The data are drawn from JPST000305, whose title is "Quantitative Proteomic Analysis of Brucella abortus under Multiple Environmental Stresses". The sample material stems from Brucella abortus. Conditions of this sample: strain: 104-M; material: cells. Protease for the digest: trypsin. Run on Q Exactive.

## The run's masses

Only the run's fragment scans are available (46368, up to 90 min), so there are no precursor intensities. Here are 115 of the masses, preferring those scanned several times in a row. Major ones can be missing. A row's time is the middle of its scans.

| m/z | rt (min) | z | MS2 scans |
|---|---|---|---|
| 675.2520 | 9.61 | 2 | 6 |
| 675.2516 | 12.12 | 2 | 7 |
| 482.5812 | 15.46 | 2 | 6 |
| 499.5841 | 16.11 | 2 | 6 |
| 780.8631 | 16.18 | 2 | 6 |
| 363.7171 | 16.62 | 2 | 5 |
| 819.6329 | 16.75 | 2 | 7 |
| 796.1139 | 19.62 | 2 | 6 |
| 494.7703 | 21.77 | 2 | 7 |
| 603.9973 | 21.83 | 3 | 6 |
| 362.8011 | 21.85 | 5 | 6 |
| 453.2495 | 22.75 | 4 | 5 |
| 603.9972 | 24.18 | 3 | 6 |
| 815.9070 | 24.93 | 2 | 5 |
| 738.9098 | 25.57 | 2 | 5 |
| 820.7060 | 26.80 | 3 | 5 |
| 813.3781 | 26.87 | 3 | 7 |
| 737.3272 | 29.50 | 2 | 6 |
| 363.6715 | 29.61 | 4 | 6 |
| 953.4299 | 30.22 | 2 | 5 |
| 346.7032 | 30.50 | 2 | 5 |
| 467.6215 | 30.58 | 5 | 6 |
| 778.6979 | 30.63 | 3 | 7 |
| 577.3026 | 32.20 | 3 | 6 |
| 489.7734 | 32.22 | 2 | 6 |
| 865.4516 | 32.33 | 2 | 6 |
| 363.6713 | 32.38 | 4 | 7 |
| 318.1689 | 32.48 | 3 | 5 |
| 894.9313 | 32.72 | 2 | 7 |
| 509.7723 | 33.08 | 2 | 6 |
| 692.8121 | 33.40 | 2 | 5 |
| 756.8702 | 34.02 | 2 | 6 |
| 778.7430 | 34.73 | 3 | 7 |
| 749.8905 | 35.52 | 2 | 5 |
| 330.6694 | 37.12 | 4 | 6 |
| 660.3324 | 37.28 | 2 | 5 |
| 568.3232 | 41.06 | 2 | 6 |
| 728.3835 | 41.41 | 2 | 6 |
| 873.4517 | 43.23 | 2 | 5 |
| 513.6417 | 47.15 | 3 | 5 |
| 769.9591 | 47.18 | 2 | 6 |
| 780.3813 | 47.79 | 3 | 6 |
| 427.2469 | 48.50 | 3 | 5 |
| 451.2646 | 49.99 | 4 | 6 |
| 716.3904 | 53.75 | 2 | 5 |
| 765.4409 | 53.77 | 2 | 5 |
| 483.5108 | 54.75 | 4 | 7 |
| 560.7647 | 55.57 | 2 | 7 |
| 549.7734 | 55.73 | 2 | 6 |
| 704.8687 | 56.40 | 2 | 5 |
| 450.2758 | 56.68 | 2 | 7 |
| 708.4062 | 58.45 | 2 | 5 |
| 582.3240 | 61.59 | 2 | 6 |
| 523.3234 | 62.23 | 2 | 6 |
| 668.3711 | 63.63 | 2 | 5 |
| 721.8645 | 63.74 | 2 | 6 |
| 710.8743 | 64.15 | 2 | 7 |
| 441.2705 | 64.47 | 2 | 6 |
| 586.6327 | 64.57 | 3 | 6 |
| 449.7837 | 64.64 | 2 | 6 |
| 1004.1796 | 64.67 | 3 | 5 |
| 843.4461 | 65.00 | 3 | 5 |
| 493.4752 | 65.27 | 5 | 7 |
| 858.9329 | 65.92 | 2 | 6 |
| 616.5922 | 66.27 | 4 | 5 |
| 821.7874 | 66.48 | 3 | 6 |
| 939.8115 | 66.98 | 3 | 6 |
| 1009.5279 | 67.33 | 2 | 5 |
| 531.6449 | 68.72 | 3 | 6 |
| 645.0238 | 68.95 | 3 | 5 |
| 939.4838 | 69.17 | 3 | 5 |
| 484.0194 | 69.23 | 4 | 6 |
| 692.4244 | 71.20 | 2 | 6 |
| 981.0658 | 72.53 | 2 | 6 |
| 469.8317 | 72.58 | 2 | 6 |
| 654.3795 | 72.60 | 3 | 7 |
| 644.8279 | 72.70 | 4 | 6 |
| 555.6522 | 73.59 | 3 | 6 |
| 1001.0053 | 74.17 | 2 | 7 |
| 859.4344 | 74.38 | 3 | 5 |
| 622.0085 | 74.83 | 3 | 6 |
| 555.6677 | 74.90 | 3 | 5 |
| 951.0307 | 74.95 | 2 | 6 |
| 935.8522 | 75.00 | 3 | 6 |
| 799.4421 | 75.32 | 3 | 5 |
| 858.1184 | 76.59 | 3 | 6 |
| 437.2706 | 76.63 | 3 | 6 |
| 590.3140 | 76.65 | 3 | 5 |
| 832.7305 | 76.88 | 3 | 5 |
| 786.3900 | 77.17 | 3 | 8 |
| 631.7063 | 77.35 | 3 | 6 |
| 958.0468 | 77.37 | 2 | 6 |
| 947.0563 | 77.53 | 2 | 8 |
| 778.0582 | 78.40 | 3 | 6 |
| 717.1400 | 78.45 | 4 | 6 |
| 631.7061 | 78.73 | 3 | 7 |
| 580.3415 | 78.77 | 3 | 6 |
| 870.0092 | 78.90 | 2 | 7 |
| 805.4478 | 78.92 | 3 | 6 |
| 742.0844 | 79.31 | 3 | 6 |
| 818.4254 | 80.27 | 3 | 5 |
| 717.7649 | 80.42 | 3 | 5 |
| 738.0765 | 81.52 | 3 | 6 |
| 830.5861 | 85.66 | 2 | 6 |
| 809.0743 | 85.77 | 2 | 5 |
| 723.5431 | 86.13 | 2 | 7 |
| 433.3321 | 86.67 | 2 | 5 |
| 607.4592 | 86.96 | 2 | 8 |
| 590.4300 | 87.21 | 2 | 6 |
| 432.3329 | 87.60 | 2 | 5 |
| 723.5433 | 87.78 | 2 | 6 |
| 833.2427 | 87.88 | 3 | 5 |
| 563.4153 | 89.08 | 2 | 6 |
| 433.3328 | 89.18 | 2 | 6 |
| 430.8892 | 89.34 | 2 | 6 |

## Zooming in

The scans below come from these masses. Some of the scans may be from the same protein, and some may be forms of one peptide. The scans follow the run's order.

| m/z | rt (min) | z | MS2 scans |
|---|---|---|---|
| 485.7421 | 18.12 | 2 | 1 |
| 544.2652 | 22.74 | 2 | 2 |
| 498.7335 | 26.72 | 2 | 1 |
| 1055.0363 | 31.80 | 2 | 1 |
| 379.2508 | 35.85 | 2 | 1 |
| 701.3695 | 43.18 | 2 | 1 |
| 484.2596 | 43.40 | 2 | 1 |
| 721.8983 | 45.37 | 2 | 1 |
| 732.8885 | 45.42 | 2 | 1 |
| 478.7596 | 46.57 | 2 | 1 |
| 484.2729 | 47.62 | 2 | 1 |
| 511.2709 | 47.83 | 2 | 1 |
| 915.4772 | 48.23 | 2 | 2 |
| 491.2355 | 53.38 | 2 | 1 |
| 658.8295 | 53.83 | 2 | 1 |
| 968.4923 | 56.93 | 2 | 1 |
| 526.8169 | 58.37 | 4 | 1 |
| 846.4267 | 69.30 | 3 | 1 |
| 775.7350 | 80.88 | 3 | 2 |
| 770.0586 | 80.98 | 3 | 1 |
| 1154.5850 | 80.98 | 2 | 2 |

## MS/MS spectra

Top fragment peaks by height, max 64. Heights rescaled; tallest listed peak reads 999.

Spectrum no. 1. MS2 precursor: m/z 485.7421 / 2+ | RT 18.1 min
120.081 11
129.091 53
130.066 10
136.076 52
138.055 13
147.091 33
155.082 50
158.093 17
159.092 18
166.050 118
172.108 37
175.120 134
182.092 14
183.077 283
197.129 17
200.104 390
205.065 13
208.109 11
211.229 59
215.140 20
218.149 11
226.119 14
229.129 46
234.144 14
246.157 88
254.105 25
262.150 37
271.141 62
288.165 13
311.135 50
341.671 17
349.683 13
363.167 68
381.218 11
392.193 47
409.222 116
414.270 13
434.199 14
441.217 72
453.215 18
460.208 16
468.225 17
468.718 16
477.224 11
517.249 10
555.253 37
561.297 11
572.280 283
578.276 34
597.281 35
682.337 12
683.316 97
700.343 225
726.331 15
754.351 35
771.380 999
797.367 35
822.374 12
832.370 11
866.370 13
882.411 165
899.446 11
Labelled peaks:
136.076: imm. Y
158.093: y1-NH3
172.108: a2
175.120: y1
182.092: b2-H2O
183.077: b2-NH3
200.104: b2
229.129: y2-NH3
246.157: y2
271.141: b3
363.167: internal-AQY
392.193: y3-NH3
409.222: y3
477.224: parent-NH3++
555.253: y4-NH3
572.280: y4
683.316: y5-NH3
700.343: y5
754.351: y6-NH3
771.380: y6
882.411: y7-NH3
899.446: y7
Likeliest peptide: AQAQYYAR
Reliability: near certain

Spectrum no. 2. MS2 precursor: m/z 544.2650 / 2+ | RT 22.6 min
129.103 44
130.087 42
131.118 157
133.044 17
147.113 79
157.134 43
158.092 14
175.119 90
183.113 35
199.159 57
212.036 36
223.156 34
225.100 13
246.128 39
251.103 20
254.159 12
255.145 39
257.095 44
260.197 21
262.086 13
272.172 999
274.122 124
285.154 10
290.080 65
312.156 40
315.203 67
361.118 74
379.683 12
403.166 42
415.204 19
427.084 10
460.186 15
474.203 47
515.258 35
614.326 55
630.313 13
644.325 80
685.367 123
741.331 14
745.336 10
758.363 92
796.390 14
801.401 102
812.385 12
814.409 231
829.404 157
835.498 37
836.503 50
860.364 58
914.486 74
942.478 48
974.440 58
Labelled peaks:
133.044: imm. C(cam)
158.092: y1-NH3
175.119: y1
246.128: a2
255.145: y2-NH3
262.086: internal-C[+57.0215]E-CO
272.172: y2
274.122: b2
290.080: internal-C[+57.0215]E
361.118: internal-C[+57.0215]EA
403.166: b3
460.186: internal-C[+57.0215]EAV
474.203: b4
515.258: y4
614.326: y5
685.367: y6
796.390: y7-H2O
814.409: y7
974.440: y8
Likeliest peptide: LC[+57.0215]EAVQDPR
Reliability: near certain
Likely interfering peptide: ILDDGEEPAK, charge 2, m/z 543.77; its peaks: y1 147.113, y3 315.203, y6 630.313, y7 745.336, y8 860.364

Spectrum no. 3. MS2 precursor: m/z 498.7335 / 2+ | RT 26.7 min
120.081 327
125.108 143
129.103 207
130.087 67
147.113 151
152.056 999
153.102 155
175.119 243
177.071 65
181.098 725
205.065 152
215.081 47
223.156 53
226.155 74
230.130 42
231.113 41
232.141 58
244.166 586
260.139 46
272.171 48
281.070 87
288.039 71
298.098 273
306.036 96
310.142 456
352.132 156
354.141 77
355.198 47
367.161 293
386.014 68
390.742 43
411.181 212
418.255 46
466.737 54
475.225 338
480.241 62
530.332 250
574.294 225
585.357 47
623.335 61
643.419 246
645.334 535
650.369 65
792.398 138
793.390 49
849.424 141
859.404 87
Labelled peaks:
120.081: imm. F
175.119: y1
177.071: a2
205.065: b2
352.132: b3
475.225: y4
574.294: y5
645.334: y6
792.398: y7
849.424: y8
Likeliest peptide: M[+15.9949]GFAVGNER
Reliability: near certain

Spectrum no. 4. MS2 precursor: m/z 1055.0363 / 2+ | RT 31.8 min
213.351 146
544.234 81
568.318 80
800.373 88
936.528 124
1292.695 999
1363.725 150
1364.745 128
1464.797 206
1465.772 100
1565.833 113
Labelled peaks:
544.234: b6
568.318: y5
936.528: y9
1292.695: y13
1363.725: y14
1464.797: y15
1565.833: y16
Likeliest peptide: DTGQAATTAPSTAPVATPAPQR
Reliability: very likely

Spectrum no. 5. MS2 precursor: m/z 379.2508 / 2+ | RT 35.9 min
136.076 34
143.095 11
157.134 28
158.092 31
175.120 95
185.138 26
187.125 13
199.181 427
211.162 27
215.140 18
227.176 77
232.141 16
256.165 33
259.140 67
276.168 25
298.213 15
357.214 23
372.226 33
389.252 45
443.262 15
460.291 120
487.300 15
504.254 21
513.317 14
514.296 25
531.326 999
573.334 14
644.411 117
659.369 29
Labelled peaks:
158.092: y1-NH3
175.120: y1
199.181: a2
215.140: internal-LT
227.176: b2
256.165: internal-IAA
259.140: y2-NH3
276.168: y2
298.213: b3
357.214: internal-AALT
372.226: y3-NH3
389.252: y3
443.262: y4-NH3
460.291: y4
513.317: y5-H2O
514.296: y5-NH3
531.326: y5
644.411: y6
Likeliest peptide: LIAALTR
Reliability: near certain

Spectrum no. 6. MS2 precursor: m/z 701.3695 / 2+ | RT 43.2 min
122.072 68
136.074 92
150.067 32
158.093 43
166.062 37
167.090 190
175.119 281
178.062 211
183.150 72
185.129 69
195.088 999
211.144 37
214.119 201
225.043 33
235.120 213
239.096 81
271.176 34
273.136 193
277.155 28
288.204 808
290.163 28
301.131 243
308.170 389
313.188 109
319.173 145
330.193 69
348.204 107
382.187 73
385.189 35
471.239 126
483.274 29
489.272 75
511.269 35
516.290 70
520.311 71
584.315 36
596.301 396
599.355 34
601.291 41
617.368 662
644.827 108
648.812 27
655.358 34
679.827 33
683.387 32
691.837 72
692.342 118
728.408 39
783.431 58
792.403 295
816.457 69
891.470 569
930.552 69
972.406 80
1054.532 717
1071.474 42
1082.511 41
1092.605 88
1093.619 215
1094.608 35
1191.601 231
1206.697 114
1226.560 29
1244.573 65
Labelled peaks:
136.074: imm. Y
158.093: y1-NH3
175.119: y1
183.150: a2
211.144: b2
330.193: b3-H2O
348.204: b3
483.274: a4
511.269: b4
516.290: y4
596.301: y9++
644.827: y10++
792.403: y6
891.470: y7
1054.532: y8
1191.601: y9
Likeliest peptide: LPHYVFEQVNR
Reliability: near certain
Likely interfering peptide: GHIYIAQPPLYK, charge 2, m/z 700.39; its peaks: b2 195.088, b3 308.170, b4 471.239, y4 520.311, y5 617.368, b6 655.358, y9 1092.605

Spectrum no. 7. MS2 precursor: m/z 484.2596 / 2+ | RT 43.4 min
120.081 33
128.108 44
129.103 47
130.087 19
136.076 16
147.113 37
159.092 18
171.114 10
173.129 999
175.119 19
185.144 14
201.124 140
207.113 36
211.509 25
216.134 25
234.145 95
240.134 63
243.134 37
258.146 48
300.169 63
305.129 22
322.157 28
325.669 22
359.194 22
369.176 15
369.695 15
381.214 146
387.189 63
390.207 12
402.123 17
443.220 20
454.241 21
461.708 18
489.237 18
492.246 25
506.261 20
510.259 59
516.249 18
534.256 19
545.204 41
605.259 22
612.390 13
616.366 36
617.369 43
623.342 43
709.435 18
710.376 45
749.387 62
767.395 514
Labelled peaks:
120.081: imm. F
129.103: y1-H2O
130.087: y1-NH3
147.113: y1
171.114: internal-LG
173.129: a2
201.124: b2
216.134: y2-H2O
234.145: y2
240.134: b3-H2O
243.134: internal-LE
258.146: b3
381.214: y3
387.189: internal-GSLE
492.246: y4-H2O
510.259: y4
623.342: y5
710.376: y6
749.387: y7-H2O
767.395: y7
Likeliest peptide: SLGSLEFSK
Reliability: near certain

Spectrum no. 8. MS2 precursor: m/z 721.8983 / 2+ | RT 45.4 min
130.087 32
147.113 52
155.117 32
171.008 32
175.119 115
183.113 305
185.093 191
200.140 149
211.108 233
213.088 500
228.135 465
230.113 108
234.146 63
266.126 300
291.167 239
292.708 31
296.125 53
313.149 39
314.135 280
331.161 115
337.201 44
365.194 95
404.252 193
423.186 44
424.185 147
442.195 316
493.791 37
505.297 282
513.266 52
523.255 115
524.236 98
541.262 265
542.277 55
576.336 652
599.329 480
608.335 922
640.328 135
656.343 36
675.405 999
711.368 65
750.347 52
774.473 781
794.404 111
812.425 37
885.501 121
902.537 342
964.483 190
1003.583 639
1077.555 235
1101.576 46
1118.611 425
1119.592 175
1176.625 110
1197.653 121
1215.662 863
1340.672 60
Labelled peaks:
130.087: y1-NH3
147.113: y1
185.093: internal-PD-CO
200.140: a2
211.108: b2-NH3
213.088: internal-PD
228.135: b2
230.113: internal-TQ
234.146: y2
291.167: y3
296.125: internal-PDT-H2O
314.135: internal-PDT
404.252: y4
423.186: b4-NH3
442.195: internal-PDTQ
505.297: y5
513.266: a5
523.255: b5-H2O
524.236: b5-NH3
541.262: b5
576.336: y6
599.329: y12-H2O++
608.335: y12++
640.328: internal-PDTQVV
675.405: y7
774.473: y8
885.501: y9-NH3
902.537: y9
1003.583: y10
1101.576: y11-NH3
1118.611: y11
1197.653: y12-H2O
1215.662: y12
Likeliest peptide: LNPDTQVVATLGSK
Reliability: near certain

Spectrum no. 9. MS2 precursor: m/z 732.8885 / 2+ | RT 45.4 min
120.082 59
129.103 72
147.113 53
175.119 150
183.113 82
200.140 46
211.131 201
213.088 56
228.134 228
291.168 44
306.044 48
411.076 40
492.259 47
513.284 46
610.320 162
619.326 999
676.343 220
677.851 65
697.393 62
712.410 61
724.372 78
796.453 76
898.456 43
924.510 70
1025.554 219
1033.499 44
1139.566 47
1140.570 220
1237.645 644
Labelled peaks: no assignments
Likeliest peptide: no confident match

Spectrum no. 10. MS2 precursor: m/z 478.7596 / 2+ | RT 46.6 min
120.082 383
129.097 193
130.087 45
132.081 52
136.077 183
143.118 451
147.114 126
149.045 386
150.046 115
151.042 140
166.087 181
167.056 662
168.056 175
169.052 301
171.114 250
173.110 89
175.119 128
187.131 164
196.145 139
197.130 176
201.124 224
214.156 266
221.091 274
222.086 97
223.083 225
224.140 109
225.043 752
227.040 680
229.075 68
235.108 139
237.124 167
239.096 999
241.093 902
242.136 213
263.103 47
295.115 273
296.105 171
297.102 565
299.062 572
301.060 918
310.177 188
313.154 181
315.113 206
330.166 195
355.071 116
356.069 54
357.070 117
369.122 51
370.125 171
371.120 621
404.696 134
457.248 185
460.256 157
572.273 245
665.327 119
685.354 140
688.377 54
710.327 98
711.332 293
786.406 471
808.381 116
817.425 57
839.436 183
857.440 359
Labelled peaks:
120.082: imm. F
130.087: y1-NH3
136.077: imm. Y
143.118: a2
147.114: y1
171.114: b2
310.177: y2
457.248: y3
572.273: y4
685.354: y5
786.406: y6
839.436: y7-H2O
857.440: y7
Likeliest peptide: VATLDFYK
Reliability: near certain

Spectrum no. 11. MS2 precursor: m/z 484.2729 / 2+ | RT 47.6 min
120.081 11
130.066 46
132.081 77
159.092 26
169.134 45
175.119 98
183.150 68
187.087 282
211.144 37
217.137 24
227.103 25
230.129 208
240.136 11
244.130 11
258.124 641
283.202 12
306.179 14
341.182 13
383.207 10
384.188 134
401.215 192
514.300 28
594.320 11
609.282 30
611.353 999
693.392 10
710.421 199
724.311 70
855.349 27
Labelled peaks:
159.092: imm. W
175.119: y1
183.150: internal-PI-CO
211.144: internal-PI
227.103: internal-PE
230.129: a2
258.124: b2
306.179: y5++
383.207: y3-H2O
384.188: y3-NH3
401.215: y3
514.300: y4
611.353: y5
693.392: y6-NH3
710.421: y6
Likeliest peptide: AWVPIPER
Reliability: near certain

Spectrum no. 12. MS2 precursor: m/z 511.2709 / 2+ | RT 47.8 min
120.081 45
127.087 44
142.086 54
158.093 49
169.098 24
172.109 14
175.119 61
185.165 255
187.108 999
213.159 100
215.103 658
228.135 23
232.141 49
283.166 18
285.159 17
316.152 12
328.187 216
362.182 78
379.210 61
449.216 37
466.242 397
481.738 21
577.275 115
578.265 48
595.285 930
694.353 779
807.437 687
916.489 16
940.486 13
Labelled peaks:
120.081: imm. F
158.093: y1-NH3
175.119: y1
185.165: internal-VL-CO
187.108: a2
213.159: internal-VL
215.103: b2
232.141: y2
316.152: internal-VES
328.187: b3
362.182: y3-NH3
379.210: y3
449.216: y4-NH3
466.242: y4
577.275: y5-H2O
595.285: y5
694.353: y6
807.437: y7
Likeliest peptide: DVLVESFGR
Reliability: near certain

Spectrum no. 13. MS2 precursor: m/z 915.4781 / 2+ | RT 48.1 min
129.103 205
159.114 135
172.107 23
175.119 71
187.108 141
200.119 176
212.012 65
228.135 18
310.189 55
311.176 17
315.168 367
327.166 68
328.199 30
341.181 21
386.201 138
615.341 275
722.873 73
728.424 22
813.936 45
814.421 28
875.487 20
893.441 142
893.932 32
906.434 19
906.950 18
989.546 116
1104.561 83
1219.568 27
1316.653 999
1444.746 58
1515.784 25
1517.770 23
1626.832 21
Labelled peaks:
159.114: a2
175.119: y1
187.108: b2
228.135: internal-VQ
315.168: b3
328.199: internal-QAK
341.181: internal-KPD
386.201: b4
615.341: y5
722.873: y12++
728.424: y6
875.487: y7
906.950: parent-NH3++
989.546: y8
1104.561: y9
1316.653: y11
1444.746: y12
1515.784: y13
1626.832: y14-NH3
Likeliest peptide: SVQAKPDDNFIPTLER
Reliability: near certain

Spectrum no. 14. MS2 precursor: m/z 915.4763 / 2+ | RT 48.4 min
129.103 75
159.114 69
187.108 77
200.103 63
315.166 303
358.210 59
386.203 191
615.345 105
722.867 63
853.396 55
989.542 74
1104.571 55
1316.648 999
The same precursor as scan 13 and at about the same time. Recurring here: that scan's b2, b3, b4, y5, y8, y9 and y11.
Labelled peaks:
159.114: a2
187.108: b2
200.103: internal-QA
315.166: b3
358.210: a4
386.203: b4
615.345: y5
989.542: y8
1104.571: y9
1316.648: y11
Likeliest peptide: SVQAKPDDNFIPTLER
Reliability: very likely

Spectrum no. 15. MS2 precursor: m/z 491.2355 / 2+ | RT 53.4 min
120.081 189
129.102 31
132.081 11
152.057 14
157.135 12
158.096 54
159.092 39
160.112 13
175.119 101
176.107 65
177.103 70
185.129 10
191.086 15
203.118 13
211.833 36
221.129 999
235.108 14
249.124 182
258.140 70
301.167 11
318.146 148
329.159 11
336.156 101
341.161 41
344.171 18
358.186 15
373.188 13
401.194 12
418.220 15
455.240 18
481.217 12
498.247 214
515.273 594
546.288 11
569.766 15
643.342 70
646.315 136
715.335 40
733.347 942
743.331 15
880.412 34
Labelled peaks:
120.081: imm. F
159.092: imm. W
175.119: y1
221.129: a2
235.108: internal-FS
249.124: b2
258.140: y4++
318.146: b3-H2O
336.156: b3
341.161: internal-PGW
344.171: y2-NH3
401.194: y3-NH3
418.220: y3
498.247: y4-NH3
515.273: y4
646.315: y5
715.335: y6-H2O
733.347: y6
880.412: y7
Likeliest peptide: TFSMPGWR
Reliability: near certain

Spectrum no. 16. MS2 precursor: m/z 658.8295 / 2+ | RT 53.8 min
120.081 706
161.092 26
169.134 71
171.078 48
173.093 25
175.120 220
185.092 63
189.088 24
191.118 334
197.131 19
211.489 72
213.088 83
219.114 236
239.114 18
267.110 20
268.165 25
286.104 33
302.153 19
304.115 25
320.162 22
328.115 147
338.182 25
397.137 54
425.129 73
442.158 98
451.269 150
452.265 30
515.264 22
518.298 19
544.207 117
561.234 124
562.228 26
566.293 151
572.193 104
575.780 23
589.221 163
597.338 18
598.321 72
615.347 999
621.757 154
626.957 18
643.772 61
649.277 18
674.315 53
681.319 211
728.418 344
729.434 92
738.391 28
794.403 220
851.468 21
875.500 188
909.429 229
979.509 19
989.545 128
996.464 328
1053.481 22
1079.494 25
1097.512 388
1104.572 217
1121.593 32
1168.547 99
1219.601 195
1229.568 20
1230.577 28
Relative to scan 14, the neutral mass is about 513.29 Da lighter. The peaks in common include scan 14's y5, y8 and y9.
Labelled peaks:
120.081: imm. F
175.120: y1
185.092: a2
213.088: b2
328.115: b3
425.129: b4-NH3
442.158: b4
518.298: y4
561.234: a5
589.221: b5
597.338: y5-H2O
598.321: y5-NH3
615.347: y5
875.500: y7
989.545: y8
996.464: b9-NH3
1104.572: y9
1219.601: y10
Likeliest peptide: PDDNFIPTLER
Reliability: near certain

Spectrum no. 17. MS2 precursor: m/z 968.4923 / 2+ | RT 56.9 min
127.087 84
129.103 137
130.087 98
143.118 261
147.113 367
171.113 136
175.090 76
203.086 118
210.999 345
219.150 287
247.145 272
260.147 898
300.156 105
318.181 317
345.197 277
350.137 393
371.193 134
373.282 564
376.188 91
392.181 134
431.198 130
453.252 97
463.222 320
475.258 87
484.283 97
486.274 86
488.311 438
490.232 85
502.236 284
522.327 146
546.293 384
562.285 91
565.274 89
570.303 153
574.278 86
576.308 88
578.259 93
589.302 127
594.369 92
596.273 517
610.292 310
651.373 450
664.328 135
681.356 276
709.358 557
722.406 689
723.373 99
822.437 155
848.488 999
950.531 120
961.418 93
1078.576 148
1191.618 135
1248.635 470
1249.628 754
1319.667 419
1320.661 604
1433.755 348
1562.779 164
Labelled peaks:
129.103: y1-H2O
130.087: y1-NH3
147.113: y1
175.090: a2
203.086: b2
300.156: internal-GIE
371.193: internal-ELAG
431.198: internal-MGIE
490.232: internal-PSAAY
502.236: b5
522.327: y4
589.302: internal-PSAAYV
848.488: y8
1191.618: y11
1248.635: y12
1249.628: y12 13C
1319.667: y13
1320.661: y13 13C
Likeliest peptide: AMGIELAGNNDPSAAYVIK with an M+2 precursor
Reliability: very likely

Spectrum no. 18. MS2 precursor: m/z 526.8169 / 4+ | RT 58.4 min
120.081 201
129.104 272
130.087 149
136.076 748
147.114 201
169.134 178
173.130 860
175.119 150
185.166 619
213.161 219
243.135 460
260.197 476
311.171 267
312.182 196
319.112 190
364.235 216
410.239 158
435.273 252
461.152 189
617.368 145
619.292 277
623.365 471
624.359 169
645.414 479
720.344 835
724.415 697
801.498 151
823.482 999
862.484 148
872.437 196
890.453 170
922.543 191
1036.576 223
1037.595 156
Labelled peaks:
175.119: y1
311.171: internal-PVN
312.182: y2
364.235: b3
410.239: internal-PVNV
435.273: b4
623.365: y5
645.414: b6
724.415: y6
801.498: b8
823.482: y7
922.543: y8
Likeliest peptide: LHIAPIVGAPVNVVTPLTHR
Reliability: near certain

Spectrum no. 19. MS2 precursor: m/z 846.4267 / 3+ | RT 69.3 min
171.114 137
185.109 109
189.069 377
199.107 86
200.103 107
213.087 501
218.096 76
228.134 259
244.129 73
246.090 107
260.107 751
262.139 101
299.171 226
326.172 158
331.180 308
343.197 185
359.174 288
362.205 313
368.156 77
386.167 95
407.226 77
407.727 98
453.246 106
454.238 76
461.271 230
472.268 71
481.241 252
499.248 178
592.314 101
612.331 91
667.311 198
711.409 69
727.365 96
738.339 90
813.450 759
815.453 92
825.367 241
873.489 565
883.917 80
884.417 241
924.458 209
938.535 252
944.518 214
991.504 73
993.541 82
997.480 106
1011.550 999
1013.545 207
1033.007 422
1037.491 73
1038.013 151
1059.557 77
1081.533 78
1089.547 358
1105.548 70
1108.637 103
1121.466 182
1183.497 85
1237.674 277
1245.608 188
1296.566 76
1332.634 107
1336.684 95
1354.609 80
Labelled peaks:
200.103: b3
244.129: y2-H2O
246.090: internal-GMG
262.139: y2
326.172: internal-PDL
343.197: y3-H2O
359.174: internal-LGMG
368.156: b5-H2O
386.167: b5
407.226: y7++
407.727: y7++ 13C
453.246: internal-PQNI
481.241: b6-H2O
499.248: b6
612.331: b7
727.365: b8
813.450: y7
993.541: y9-H2O
1011.550: y9
1336.684: y12
Likeliest peptide: AAGADIIDLGMGN[+0.9840]PDLPTPQNIVDK with an M+1 precursor
Reliability: very likely

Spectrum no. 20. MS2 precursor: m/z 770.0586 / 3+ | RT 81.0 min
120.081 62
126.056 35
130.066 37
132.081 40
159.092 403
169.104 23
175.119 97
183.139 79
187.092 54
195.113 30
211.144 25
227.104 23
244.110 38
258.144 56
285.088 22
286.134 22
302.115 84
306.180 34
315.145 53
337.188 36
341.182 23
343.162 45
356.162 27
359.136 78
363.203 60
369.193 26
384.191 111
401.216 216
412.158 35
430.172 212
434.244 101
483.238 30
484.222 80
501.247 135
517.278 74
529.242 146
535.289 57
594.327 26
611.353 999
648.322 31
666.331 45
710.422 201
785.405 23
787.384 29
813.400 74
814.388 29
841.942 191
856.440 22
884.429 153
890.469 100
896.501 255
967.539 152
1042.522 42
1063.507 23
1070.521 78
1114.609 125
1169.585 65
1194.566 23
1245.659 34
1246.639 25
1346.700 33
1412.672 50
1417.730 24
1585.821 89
Relative to scan 11, the neutral mass is about 1340.62 Da heavier. Shared peaks include scan 11's y1, y3, y5, y5++ and y6.
Labelled peaks:
120.081: imm. F
159.092: imm. W
175.119: y1
195.113: internal-PP
211.144: internal-PI
227.104: internal-PE
244.110: internal-GW
302.115: internal-WD
306.180: y5++
315.145: b3
337.188: internal-PPAA
341.182: internal-PAAT
359.136: internal-GWD
363.203: internal-PPPA
384.191: y3-NH3
401.216: y3
412.158: b4-H2O
430.172: b4
434.244: internal-PPPAA
501.247: a5
529.242: b5
535.289: internal-PPPAAT
594.327: y5-NH3
611.353: y5
710.422: y6
841.942: y15++
890.469: y16++
896.501: y7
967.539: y8
1114.609: y9
1194.566: b12
1245.659: y10
1346.700: y11
1412.672: b14
1417.730: y12
1585.821: y14
Likeliest peptide: AGWDVPPPAATMFAWVPIPER
Reliability: near certain

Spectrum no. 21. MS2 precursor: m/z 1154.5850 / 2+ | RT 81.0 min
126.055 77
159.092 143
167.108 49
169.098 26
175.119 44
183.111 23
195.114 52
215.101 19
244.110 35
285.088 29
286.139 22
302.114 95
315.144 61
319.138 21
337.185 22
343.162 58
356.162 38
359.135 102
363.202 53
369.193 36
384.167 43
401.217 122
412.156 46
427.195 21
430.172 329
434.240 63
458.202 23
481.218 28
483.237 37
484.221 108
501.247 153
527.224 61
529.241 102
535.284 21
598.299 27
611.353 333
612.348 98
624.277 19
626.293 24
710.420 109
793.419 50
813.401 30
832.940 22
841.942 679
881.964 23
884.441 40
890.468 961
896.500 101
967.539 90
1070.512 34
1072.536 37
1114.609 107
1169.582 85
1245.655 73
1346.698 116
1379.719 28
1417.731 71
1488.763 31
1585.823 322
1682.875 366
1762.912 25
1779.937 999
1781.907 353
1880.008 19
Same neutral mass as scan 20, in a different charge state and at about the same time. Shared peaks include that scan's y8, y9, y10, y11, y12, y14, y15++ and y16++.
Labelled peaks:
159.092: imm. W
169.098: internal-PA
175.119: y1
195.114: internal-PP
215.101: internal-DV
244.110: internal-GW
302.114: internal-WD
315.144: b3
337.185: internal-PPAA
359.135: internal-GWD
363.202: internal-PPPA
401.217: y3
430.172: b4
434.240: internal-PPPAA
458.202: internal-GWDV
501.247: a5
529.241: b5
598.299: a6
611.353: y5
626.293: b6
710.420: y6
793.419: y14++
832.940: y15-H2O++
841.942: y15++
881.964: y16-NH3++
890.468: y16++
896.500: y7
967.539: y8
1114.609: y9
1245.655: y10
1346.698: y11
1417.731: y12
1488.763: y13
1585.823: y14
1682.875: y15
1762.912: y16-NH3
1779.937: y16
Likeliest peptide: AGWDVPPPAATMFAWVPIPER
Reliability: near certain

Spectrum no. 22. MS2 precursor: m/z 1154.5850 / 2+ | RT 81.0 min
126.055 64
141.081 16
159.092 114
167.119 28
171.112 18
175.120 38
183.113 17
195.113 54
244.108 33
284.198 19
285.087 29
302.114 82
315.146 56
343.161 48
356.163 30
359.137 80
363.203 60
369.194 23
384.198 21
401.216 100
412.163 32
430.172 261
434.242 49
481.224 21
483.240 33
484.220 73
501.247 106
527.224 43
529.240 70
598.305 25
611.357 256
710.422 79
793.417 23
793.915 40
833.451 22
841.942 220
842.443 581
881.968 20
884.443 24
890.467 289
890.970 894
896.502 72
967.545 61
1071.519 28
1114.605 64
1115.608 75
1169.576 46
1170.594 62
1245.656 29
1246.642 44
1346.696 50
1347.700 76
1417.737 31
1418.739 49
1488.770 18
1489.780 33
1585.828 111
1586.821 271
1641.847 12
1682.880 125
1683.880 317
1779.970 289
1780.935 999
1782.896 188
The same precursor as scan 21 and at about the same time. The peaks in common include that scan's y11, y12, y13, y14, y14++, y15, y15++ and y16++.
Labelled peaks:
159.092: imm. W
175.120: y1
315.146: b3
359.137: internal-GWD
363.203: internal-PPPA
401.216: y3
412.163: b4-H2O
430.172: b4
434.242: internal-PPPAA
501.247: a5
529.240: b5
611.357: y5
710.422: y6
793.417: y14++
793.915: y14++ 13C
841.942: y15++
890.467: y16++
896.502: y7
967.545: y8
1114.605: y9
1115.608: y9 13C
1245.656: y10
1346.696: y11
1347.700: y11 13C
1417.737: y12
1418.739: y12 13C
1488.770: y13
1489.780: y13 13C
1585.828: y14
1682.880: y15
Likeliest peptide: AGWDVPPPAATMFAWVPIPER
Reliability: near certain

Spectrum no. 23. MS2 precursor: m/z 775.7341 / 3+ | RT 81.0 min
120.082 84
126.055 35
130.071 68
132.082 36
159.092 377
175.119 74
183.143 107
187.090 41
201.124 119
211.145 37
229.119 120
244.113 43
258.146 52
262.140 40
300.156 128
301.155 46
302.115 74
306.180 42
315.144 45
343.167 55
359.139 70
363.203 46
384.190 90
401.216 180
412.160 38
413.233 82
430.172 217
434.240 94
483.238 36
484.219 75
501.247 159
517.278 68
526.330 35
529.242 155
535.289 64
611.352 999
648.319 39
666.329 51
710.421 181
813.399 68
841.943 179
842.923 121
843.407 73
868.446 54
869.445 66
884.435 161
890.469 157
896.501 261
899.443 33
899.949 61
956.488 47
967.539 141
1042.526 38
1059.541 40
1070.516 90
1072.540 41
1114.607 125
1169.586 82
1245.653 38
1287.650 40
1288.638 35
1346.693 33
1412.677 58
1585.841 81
Labelled peaks:
120.082: imm. F
159.092: imm. W
175.119: y1
211.145: internal-PI
302.115: internal-WD
306.180: y5++
315.144: b3
384.190: y3-NH3
401.216: y3
412.160: b4-H2O
430.172: b4
501.247: a5
529.242: b5
611.352: y5
710.421: y6
841.943: y15++
896.501: y7
967.539: y8
1114.607: y9
1245.653: y10
1346.693: y11
Likeliest peptide: AGWDVP[+15.9949]PPAATMFAWVPIPER with an M+1 precursor
Reliability: likely
Next best: AGWDVPPPAATM[+15.9949]FAWVPIPER with an M+1 precursor (long shot)

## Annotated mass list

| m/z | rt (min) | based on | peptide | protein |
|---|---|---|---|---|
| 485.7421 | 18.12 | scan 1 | AQAQYYAR | Aminotransferase (Q57CM1) |
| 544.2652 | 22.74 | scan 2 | LC[+57.0215]EAVQDPR | Aminotransferase (Q57CM1) |
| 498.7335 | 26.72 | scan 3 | M[+15.9949]GFAVGNER | Aminotransferase (Q57CM1) |
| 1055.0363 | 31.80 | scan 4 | DTGQAATTAPSTAPVATPAPQR | Lipoprotein, hypothetical (Q57BY5) |
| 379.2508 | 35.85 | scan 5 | LIAALTR | Aminotransferase (Q57CM1) |
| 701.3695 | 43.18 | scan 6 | LPHYVFEQVNR | Aminotransferase (Q57CM1) |
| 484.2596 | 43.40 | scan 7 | SLGSLEFSK | Aminotransferase (Q57CM1) |
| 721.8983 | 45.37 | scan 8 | LNPDTQVVATLGSK | Aminotransferase (Q57CM1) |
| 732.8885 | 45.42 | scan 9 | no label | - |
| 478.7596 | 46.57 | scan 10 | VATLDFYK | Aminotransferase (Q57CM1) |
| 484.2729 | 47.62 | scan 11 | AWVPIPER | Aminotransferase (Q57CM1) |
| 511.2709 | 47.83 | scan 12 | DVLVESFGR | Aminotransferase (Q57CM1) |
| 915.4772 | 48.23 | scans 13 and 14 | SVQAKPDDNFIPTLER | Aminotransferase (Q57CM1) |
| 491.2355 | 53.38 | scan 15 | TFSMPGWR | Aminotransferase (Q57CM1) |
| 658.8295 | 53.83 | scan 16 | PDDNFIPTLER | Aminotransferase (Q57CM1) |
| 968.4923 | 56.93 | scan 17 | AMGIELAGNNDPSAAYVIK with an M+2 precursor | Lipoprotein, hypothetical (Q57BY5) |
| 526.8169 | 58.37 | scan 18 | LHIAPIVGAPVNVVTPLTHR | Lipoprotein, hypothetical (Q57BY5) |
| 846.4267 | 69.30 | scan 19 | AAGADIIDLGMGN[+0.9840]PDLPTPQNIVDK with an M+1 precursor | Aminotransferase (Q57CM1) |
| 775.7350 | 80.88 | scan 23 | AGWDVP[+15.9949]PPAATMFAWVPIPER with an M+1 precursor (site uncertain) | Aminotransferase (Q57CM1) |
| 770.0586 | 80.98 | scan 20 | AGWDVPPPAATMFAWVPIPER | Aminotransferase (Q57CM1) |
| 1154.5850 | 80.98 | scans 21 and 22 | AGWDVPPPAATMFAWVPIPER | Aminotransferase (Q57CM1) |

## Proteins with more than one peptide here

- Scans 1, 2, 3, 5, 6, 7, 8, 10, 11, 12, 13, 14, 15, 16, 19, 20, 21, 22 and 23: 15 peptides of Aminotransferase (BruAb1_1276, Q57CM1). These scans cover residues 11-21, 28-61, 77-84, 90-103, 143-158, 182-189, 240-263, 303-332 and 335-343 of its 406 residues.
- Scans 4, 17 and 18: 3 peptides of Lipoprotein, hypothetical (BruAb1_1521, Q57BY5). These scans cover residues 38-59, 67-86 and 93-111 of its 184 residues.